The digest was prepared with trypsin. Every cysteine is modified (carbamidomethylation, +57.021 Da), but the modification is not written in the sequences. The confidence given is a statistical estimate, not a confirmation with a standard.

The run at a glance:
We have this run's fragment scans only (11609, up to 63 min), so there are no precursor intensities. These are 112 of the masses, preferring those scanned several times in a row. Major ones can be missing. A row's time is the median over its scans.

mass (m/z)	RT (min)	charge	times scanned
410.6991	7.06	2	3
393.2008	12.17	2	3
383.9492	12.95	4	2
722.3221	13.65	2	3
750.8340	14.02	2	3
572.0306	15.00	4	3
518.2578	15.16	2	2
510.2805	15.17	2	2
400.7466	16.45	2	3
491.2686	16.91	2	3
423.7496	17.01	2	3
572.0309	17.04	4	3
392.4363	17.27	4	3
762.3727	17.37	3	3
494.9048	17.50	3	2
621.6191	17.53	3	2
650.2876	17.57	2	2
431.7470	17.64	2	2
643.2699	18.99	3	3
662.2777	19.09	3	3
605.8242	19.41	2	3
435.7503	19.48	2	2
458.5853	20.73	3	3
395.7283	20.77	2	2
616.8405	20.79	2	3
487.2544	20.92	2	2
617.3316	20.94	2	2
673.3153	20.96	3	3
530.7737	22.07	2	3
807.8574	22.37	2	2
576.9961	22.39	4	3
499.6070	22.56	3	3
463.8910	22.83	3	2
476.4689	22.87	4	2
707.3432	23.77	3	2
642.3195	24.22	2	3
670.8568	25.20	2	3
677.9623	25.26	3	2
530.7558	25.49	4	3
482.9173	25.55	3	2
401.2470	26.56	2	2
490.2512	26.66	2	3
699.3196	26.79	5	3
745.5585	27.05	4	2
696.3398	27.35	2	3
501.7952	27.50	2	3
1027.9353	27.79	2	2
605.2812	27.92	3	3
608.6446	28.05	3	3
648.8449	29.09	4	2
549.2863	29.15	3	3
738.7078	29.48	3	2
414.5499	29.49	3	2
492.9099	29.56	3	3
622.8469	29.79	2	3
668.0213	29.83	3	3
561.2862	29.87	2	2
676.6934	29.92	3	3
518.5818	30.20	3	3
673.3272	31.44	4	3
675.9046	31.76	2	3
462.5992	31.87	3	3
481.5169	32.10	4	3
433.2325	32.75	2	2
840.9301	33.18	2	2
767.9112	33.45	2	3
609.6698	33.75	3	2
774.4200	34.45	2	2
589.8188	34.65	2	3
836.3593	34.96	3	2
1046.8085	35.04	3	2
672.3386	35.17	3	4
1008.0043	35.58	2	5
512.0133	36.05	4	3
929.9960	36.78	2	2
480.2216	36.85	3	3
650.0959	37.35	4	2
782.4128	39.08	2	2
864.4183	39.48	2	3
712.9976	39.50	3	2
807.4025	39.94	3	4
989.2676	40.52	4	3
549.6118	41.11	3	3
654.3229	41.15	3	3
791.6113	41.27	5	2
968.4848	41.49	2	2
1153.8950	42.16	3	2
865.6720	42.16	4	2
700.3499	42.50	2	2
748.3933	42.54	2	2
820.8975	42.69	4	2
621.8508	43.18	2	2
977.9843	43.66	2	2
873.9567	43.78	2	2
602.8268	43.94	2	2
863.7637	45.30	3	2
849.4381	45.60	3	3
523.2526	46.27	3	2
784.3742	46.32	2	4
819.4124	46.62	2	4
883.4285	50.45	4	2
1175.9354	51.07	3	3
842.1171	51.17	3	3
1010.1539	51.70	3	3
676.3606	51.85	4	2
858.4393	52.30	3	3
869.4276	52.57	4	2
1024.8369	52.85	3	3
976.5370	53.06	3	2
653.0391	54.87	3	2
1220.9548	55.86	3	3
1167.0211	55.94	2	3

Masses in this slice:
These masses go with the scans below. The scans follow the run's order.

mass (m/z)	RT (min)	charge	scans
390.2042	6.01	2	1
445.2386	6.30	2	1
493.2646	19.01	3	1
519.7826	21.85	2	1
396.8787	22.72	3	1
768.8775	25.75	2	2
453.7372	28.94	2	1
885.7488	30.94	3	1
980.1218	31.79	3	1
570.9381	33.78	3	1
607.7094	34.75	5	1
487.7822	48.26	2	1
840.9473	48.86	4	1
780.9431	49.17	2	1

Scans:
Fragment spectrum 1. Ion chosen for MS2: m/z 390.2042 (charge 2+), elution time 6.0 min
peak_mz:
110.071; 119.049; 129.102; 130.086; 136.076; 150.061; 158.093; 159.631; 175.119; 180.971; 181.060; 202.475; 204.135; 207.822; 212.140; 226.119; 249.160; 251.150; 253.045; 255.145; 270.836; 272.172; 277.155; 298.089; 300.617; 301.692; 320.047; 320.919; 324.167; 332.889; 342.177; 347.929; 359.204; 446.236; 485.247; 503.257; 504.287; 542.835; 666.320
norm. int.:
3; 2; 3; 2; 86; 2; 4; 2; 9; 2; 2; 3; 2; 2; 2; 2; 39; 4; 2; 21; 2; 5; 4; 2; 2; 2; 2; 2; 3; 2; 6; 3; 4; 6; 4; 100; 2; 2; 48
Possible identities:
1. LYGSSPR (99%)
Labelled peaks: 136.076 (imm Y) | 158.093 (y1-NH3) | 175.119 (y1) | 249.160 (a2) | 255.145 (y2-NH3) | 272.172 (y2) | 277.155 (b2) | 342.177 (y3-NH3) | 359.204 (y3) | 446.236 (y4) | 485.247 (y5-H2O) | 503.257 (y5) | 666.320 (y6)

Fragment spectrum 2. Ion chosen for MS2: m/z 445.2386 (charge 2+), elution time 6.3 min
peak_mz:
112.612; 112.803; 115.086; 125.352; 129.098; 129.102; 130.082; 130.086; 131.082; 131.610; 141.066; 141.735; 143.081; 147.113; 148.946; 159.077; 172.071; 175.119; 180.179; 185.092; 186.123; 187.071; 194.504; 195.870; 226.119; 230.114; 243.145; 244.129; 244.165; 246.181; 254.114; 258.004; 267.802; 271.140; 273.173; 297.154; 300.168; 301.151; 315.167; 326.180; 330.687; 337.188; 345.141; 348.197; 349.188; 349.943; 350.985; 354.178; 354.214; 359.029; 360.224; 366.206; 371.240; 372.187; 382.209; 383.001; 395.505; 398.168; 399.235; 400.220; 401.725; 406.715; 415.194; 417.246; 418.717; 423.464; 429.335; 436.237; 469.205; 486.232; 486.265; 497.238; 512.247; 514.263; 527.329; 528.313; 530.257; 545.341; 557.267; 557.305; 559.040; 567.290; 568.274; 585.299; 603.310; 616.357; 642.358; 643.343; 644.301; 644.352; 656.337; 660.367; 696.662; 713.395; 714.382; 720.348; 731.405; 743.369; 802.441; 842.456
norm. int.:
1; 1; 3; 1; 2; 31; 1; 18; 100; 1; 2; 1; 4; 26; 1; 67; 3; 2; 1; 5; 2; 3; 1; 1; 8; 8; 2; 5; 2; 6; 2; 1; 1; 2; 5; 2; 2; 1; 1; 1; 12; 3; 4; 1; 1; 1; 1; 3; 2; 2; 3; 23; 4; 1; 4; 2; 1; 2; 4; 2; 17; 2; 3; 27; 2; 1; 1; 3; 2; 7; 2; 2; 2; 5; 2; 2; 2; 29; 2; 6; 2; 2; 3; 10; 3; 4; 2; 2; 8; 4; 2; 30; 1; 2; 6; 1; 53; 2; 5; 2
Possible identities:
1. SAADKGNVK (99%)
Labelled peaks: 115.086 (int. AA-CO) | 129.102 (y1-H2O) | 130.086 (y1-NH3) | 131.082 (a2) | 141.066 (b2-H2O) | 143.081 (int. AA) | 147.113 (y1) | 159.077 (b2) | 172.071 (int. GN) | 186.123 (int. KG) | 187.071 (int. AD) | 230.114 (b3) | 244.129 (int. DK) | 246.181 (y2) | 271.140 (int. GNV) | 273.173 (y5 2+) | 300.168 (int. KGN) | 301.151 (int. DKG) | 315.167 (int. ADK) | 330.687 (y6 2+) | 345.141 (b4) | 360.224 (y3) | 366.206 (y7 2+) | 372.187 (b8 2+) | 399.235 (y4-H2O) | 400.220 (y4-NH3) | 401.725 (y8 2+) | 415.194 (int. DKGN) | 417.246 (y4) | 436.237 (precursor-H2O 2+) | 512.247 (b6-H2O) | 528.313 (y5-NH3) | 530.257 (b6) | 545.341 (y5) | 642.358 (y6-H2O) | 643.343 (y6-NH3) | 644.301 (b7) | 660.367 (y6) | 713.395 (y7-H2O) | 714.382 (y7-NH3) | 731.405 (y7) | 743.369 (b8) | 802.441 (y8)

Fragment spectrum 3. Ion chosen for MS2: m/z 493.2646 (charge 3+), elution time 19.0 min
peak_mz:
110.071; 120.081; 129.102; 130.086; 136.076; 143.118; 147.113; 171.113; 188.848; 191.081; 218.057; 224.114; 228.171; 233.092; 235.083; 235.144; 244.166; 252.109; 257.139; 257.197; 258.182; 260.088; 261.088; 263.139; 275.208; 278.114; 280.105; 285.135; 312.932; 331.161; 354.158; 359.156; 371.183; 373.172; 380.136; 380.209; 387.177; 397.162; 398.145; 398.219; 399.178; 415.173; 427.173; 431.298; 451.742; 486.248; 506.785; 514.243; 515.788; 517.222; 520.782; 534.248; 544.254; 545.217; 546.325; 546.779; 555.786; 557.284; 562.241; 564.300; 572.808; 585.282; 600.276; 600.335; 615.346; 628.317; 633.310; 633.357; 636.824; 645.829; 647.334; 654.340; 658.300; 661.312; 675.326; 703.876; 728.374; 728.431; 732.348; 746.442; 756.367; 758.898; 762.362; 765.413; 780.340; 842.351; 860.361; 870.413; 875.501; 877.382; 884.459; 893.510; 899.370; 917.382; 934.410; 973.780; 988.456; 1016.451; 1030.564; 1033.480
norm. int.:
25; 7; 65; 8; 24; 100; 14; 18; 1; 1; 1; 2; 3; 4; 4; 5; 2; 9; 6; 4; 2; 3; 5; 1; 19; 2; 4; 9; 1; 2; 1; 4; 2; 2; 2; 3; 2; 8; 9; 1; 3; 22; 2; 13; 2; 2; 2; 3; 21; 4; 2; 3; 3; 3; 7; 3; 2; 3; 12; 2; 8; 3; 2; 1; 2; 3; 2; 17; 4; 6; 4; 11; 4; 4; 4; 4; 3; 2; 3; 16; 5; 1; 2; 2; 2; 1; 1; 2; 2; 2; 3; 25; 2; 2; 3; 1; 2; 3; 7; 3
Possible identities:
1. AVYNHFISDGVKK (99%)
Labelled peaks: 110.071 (imm H) | 120.081 (imm F) | 129.102 (y1-H2O) | 130.086 (y1-NH3) | 136.076 (imm Y) | 143.118 (a2) | 147.113 (y1) | 171.113 (b2) | 224.114 (int. NH-CO) | 228.171 (int. VK) | 235.144 (int. VY-CO) | 252.109 (int. NH) | 257.139 (int. HF-CO) | 257.197 (y2-H2O) | 258.182 (y2-NH3) | 260.088 (int. SDG) | 263.139 (int. VY) | 275.208 (y2) | 278.114 (int. YN) | 285.135 (int. HF) | 359.156 (int. SDGV) | 373.172 (int. ISDG) | 398.219 (int. HFI) | 399.178 (int. NHF) | 415.173 (int. YNH) | 431.298 (y4) | 506.785 (y9-H2O 2+) | 514.243 (int. VYNH) | 515.788 (y9 2+) | 546.325 (y5) | 557.284 (a5) | 562.241 (int. YNHF) | 564.300 (y10-NH3 2+) | 572.808 (y10 2+) | 585.282 (b5) | 615.346 (y6-H2O) | 633.357 (y6) | 645.829 (y11-NH3 2+) | 654.340 (y11 2+) | 703.876 (y12 2+) | 728.431 (y7-H2O) | 732.348 (b6) | 746.442 (y7) | 875.501 (y8-H2O) | 893.510 (y8) | 1030.564 (y9)

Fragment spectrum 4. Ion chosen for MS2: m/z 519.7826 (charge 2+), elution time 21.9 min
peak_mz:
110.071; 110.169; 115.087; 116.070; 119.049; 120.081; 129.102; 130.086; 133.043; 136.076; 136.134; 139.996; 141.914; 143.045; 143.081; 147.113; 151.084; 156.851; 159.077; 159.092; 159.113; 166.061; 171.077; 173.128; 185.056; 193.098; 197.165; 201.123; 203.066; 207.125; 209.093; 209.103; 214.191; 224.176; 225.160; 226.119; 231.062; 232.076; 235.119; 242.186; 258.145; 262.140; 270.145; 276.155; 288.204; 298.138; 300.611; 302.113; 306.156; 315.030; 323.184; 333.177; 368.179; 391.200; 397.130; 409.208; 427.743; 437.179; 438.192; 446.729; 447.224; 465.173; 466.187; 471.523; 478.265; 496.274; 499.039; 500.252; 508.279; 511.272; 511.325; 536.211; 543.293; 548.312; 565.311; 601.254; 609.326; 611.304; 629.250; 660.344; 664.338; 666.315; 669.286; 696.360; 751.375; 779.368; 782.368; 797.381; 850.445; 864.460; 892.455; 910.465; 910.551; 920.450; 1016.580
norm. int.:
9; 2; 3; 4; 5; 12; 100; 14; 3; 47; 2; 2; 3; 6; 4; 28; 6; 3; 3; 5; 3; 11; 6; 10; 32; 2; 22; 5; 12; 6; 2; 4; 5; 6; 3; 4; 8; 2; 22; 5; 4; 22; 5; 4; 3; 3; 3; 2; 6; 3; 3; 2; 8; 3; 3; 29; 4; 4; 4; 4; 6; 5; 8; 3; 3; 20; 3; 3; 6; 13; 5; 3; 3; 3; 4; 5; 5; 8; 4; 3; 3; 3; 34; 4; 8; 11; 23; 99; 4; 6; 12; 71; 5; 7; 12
Possible identities:
1. KIWDVVEK with a sodium ion in place of a proton (+21.982 Da); the site is not settled (90%)
Labelled peaks: 129.102 (y1-H2O) | 130.086 (y1-NH3) | 147.113 (y1) | 159.092 (imm W) | 214.191 (a2) | 224.176 (b2-H2O) | 225.160 (b2-NH3) | 242.186 (b2) | 298.138 (y2) | 306.156 (y5 2+) | 446.729 (b7 2+) | 447.224 (y7-NH3 2+) | 478.265 (y4-H2O) | 496.274 (y4) | 500.252 (int. WDVV) | 511.272 (precursor-NH3 2+) | 543.293 (b4) | 611.304 (y5) | 779.368 (y6-H2O) | 797.381 (y6) | 864.460 (a7) | 892.455 (b7) | 910.465 (y7)

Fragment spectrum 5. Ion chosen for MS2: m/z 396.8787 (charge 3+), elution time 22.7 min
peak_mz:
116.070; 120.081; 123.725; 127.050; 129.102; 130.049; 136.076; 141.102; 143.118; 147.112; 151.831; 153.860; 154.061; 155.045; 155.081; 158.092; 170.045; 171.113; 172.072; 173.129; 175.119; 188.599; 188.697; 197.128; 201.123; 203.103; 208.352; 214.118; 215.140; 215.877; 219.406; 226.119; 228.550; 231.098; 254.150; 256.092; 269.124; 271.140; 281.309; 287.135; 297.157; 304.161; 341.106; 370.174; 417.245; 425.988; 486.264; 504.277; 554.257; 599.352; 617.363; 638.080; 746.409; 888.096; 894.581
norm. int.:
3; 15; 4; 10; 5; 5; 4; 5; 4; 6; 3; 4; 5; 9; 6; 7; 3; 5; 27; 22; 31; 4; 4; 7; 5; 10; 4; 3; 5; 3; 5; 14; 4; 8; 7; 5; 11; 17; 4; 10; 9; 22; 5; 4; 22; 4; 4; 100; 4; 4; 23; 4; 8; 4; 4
Possible identities:
1. GNVATEISIER (99%)
Labelled peaks: 143.118 (int. VA-CO) | 154.061 (b2-H2O) | 155.045 (b2-NH3) | 158.092 (y1-NH3) | 171.113 (int. VA) | 172.072 (b2) | 173.129 (int. IS-CO) | 175.119 (y1) | 201.123 (int. IS) | 203.103 (int. TE-CO) | 214.118 (int. NV) | 231.098 (int. TE) | 271.140 (b3) | 287.135 (y2-NH3) | 304.161 (y2) | 417.245 (y3) | 486.264 (y4-H2O) | 504.277 (y4) | 554.257 (b6-H2O) | 599.352 (y5-H2O) | 617.363 (y5) | 746.409 (y6)

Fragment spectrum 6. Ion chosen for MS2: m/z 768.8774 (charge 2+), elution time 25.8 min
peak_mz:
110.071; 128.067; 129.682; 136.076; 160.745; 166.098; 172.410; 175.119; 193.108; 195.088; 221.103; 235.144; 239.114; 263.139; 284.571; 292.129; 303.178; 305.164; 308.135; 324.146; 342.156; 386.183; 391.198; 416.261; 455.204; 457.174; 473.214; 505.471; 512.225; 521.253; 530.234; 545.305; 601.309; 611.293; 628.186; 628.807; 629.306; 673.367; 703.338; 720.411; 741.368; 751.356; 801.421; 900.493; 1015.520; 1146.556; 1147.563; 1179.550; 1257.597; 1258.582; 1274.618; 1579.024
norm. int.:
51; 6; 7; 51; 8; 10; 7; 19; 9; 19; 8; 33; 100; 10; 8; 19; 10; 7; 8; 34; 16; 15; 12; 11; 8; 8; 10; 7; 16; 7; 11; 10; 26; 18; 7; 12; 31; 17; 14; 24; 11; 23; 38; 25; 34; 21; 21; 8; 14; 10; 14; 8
Possible identities:
1. VYQMDVQQELQR (99%)
Labelled peaks: 136.076 (imm Y) | 175.119 (y1) | 235.144 (a2) | 263.139 (b2) | 303.178 (y2) | 391.198 (b3) | 416.261 (y3) | 545.305 (y4) | 628.807 (y10-H2O 2+) | 673.367 (y5) | 801.421 (y6) | 900.493 (y7) | 1015.520 (y8) | 1146.556 (y9) | 1147.563 (y9 13C) | 1257.597 (y10-NH3) | 1274.618 (y10)

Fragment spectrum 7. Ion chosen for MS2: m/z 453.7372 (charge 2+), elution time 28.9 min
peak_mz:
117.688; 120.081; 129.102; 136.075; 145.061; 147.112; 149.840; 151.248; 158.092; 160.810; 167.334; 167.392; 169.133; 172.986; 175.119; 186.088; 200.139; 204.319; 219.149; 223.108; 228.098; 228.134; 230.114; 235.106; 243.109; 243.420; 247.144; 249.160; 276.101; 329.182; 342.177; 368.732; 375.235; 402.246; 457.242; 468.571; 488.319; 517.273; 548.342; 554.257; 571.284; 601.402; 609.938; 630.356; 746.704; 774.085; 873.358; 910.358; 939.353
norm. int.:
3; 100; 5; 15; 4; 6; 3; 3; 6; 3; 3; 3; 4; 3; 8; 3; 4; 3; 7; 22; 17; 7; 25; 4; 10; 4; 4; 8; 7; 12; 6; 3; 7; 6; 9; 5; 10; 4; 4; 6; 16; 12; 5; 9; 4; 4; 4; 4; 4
Possible identities:
1. TQVQNIFG (95%)
Labelled peaks: 120.081 (imm F) | 200.139 (int. QV-CO) | 223.108 (y2) | 228.134 (int. QV) | 230.114 (b2) | 243.109 (int. QN) | 329.182 (b3) | 342.177 (int. VQN) | 457.242 (b4) | 554.257 (b5-NH3) | 571.284 (b5)

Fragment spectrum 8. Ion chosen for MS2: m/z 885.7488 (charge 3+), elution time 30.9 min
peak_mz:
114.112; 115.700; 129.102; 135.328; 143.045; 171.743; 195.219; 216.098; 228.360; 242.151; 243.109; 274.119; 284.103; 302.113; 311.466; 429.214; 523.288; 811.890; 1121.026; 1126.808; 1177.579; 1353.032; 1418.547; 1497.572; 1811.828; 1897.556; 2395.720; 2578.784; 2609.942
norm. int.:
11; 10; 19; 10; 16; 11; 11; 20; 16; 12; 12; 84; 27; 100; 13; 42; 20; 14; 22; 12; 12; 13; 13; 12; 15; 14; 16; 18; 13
Possible identities: unidentified

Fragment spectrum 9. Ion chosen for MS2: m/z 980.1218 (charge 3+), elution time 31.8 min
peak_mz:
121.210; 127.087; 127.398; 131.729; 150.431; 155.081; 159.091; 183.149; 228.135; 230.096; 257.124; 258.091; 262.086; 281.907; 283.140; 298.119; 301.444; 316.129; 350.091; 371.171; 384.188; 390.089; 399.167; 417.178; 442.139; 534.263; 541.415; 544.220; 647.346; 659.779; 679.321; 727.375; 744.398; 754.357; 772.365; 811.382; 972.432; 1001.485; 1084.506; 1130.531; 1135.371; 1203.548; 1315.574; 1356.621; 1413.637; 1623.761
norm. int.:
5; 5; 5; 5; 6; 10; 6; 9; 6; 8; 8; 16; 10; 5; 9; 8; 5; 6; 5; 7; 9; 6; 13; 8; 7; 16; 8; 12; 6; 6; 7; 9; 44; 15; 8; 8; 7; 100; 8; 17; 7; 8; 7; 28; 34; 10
Possible identities:
1. EWTVQQPGQTCPLGPEEPCPISQGSR (90%)
Labelled peaks: 127.087 (int. PG-CO) | 155.081 (int. PG) | 159.091 (imm W) | 228.135 (int. VQ) | 230.096 (int. CP-CO) | 257.124 (int. QQ) | 258.091 (int. CP) | 262.086 (int. TC) | 283.140 (int. QPG) | 298.119 (b2-H2O) | 316.129 (b2) | 384.188 (int. PGQT) | 399.167 (b3-H2O) | 417.178 (b3) | 534.263 (y5) | 544.220 (int. PGQTC) | 647.346 (y6) | 727.375 (y7-NH3) | 744.398 (y7) | 754.357 (b6-H2O) | 772.365 (b6) | 1001.485 (y9) | 1130.531 (y10) | 1203.548 (y22-NH3 2+) | 1315.574 (b11) | 1356.621 (y12) | 1413.637 (y13) | 1623.761 (y15)

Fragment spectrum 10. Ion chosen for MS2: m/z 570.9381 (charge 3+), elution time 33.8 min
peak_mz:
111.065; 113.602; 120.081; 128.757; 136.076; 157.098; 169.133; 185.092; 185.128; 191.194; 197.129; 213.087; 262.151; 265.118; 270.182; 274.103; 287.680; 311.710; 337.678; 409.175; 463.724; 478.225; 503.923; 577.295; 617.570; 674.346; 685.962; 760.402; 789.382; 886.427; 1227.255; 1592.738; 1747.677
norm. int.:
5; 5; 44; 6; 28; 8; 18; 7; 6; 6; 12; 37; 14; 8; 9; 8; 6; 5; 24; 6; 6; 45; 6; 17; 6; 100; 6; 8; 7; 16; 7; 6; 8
Possible identities:
1. GDTYIAGFPDPVSESR (90%)
Labelled peaks: 120.081 (imm F) | 136.076 (imm Y) | 169.133 (int. PV-CO) | 185.092 (int. PD-CO) | 185.128 (int. IA) | 197.129 (int. PV) | 213.087 (int. PD) | 262.151 (y2) | 265.118 (int. TY) | 274.103 (b3) | 337.678 (y6 2+) | 478.225 (y4) | 577.295 (y5) | 674.346 (y6) | 789.382 (y7) | 886.427 (y8)

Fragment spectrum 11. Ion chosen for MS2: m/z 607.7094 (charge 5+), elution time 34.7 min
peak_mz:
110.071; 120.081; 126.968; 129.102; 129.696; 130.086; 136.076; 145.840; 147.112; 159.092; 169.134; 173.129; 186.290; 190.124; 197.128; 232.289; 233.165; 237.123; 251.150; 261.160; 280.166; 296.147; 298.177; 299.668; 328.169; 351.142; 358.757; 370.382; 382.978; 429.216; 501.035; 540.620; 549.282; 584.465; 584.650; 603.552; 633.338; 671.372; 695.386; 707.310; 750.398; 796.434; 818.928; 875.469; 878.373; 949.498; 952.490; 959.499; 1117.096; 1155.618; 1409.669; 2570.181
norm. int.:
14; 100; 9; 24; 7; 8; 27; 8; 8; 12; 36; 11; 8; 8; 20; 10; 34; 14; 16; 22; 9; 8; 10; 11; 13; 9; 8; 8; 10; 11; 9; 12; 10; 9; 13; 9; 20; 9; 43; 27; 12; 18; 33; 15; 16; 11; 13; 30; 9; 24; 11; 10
Possible identities:
1. MPVTYDNGFLFIHTDKPVYTPHQSVK (99%)
Labelled peaks: 110.071 (imm H) | 120.081 (imm F) | 129.102 (y1-H2O) | 130.086 (y1-NH3) | 136.076 (imm Y) | 147.112 (y1) | 169.134 (int. PV-CO) | 197.128 (int. PV) | 233.165 (int. FL-CO) | 251.150 (int. IH) | 261.160 (int. FL) | 280.166 (int. PVT-H2O) | 298.177 (int. PVT) | 299.668 (y5 2+) | 328.169 (b3) | 429.216 (b4) | 549.282 (int. PHQSV) | 695.386 (y6) | 707.310 (b6) | 750.398 (y13 2+) | 796.434 (y7) | 818.928 (y14 2+) | 875.469 (y15 2+) | 878.373 (b8) | 959.499 (y8) | 1155.618 (y10)

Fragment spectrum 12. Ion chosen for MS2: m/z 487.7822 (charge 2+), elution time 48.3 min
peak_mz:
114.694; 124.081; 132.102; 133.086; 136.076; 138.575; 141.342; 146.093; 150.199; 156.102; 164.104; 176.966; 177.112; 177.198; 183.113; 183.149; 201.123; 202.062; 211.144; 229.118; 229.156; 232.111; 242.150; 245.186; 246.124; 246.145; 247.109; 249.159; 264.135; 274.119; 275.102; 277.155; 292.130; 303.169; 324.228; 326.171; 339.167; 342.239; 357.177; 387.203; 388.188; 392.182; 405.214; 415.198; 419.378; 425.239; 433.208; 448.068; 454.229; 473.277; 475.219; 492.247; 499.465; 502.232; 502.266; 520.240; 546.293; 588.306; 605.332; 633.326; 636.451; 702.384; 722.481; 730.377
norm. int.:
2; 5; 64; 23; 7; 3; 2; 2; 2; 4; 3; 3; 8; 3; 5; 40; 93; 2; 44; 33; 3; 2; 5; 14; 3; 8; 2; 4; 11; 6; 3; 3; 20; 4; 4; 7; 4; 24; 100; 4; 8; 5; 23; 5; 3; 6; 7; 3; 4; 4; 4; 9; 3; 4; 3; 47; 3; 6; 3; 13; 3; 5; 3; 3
Possible identities:
1. DIQYLPLI (99%)
Labelled peaks: 132.102 (y1) | 136.076 (imm Y) | 183.149 (int. LP-CO) | 201.123 (a2) | 211.144 (int. LP) | 229.118 (b2) | 242.150 (int. IQ) | 245.186 (y2) | 249.159 (int. YL-CO) | 264.135 (int. QY-CO) | 277.155 (int. YL) | 292.130 (int. QY) | 324.228 (y3-H2O) | 339.167 (b3-H2O) | 342.239 (y3) | 357.177 (b3) | 405.214 (int. IQY) | 492.247 (a4) | 502.232 (b4-H2O) | 502.266 (int. QYLP) | 520.240 (b4) | 605.332 (a5) | 633.326 (b5) | 702.384 (a6) | 730.377 (b6)

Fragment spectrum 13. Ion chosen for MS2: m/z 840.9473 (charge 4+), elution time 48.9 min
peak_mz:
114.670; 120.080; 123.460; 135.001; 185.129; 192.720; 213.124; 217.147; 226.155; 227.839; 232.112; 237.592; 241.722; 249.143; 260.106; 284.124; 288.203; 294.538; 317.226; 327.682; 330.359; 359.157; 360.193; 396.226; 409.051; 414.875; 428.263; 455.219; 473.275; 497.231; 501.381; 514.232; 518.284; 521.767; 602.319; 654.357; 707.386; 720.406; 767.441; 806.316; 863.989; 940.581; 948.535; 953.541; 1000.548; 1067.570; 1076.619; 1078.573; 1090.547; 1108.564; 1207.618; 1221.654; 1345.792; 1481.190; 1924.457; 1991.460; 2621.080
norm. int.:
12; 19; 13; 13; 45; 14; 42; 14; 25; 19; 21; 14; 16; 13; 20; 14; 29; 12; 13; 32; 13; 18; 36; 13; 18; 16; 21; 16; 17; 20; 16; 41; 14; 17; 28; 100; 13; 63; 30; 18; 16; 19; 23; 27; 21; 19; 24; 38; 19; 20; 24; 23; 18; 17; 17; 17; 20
Possible identities:
1. CVASNAYGVAQSVVNLSVHGPPVVSVLPEGPVR as its M+2 isotope (55%)
Labelled peaks: 232.112 (a2) | 260.106 (b2) | 284.124 (int. PEG) | 327.682 (y6 2+) | 428.263 (y4) | 654.357 (y6) | 767.441 (y7) | 806.316 (b8-NH3) | 953.541 (y9) | 1345.792 (y13)

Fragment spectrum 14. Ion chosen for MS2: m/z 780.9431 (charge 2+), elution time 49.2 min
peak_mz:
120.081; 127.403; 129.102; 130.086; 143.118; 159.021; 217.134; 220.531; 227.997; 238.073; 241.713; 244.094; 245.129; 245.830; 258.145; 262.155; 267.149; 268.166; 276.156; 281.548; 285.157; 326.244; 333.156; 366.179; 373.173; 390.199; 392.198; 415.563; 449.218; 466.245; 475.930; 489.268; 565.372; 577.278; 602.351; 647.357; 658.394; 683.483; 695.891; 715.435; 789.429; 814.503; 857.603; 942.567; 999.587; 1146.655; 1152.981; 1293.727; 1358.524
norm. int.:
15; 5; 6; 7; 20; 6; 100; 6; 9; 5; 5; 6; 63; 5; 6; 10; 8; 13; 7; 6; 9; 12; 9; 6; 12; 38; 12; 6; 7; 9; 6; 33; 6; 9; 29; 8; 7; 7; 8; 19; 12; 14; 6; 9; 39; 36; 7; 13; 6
Possible identities:
1. GLPFFGQVLLVNEK (99%)
Labelled peaks: 120.081 (imm F) | 129.102 (y1-H2O) | 130.086 (y1-NH3) | 143.118 (a2) | 217.134 (int. PF-CO) | 244.094 (int. NE) | 245.129 (int. PF) | 258.145 (y2-H2O) | 268.166 (b3) | 276.156 (y2) | 285.157 (int. GQV) | 326.244 (int. VLL) | 333.156 (int. FGQ) | 373.173 (y3-NH3) | 390.199 (y3) | 392.198 (int. PFF) | 449.218 (int. PFFG) | 489.268 (y4) | 577.278 (int. PFFGQ) | 602.351 (y5) | 695.891 (y12 2+) | 715.435 (y6) | 814.503 (y7) | 942.567 (y8) | 999.587 (y9) | 1146.655 (y10) | 1293.727 (y11)

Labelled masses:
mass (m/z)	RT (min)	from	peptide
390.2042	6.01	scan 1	LYGSSPR
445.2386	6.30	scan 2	SAADKGNVK
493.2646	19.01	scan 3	AVYNHFISDGVKK
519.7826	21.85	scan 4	KIWDVVEK + a sodium ion in place of a proton (+21.982 Da) (site open)
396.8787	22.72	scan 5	GNVATEISIER
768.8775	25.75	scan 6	VYQMDVQQELQR
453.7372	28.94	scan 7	TQVQNIFG
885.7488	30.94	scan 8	unknown
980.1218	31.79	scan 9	EWTVQQPGQTCPLGPEEPCPISQGSR
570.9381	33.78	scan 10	GDTYIAGFPDPVSESR
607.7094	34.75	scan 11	MPVTYDNGFLFIHTDKPVYTPHQSVK
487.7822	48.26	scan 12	DIQYLPLI
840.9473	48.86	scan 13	CVASNAYGVAQSVVNLSVHGPPVVSVLPEGPVR as its M+2 isotope (uncertain)
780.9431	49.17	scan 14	GLPFFGQVLLVNEK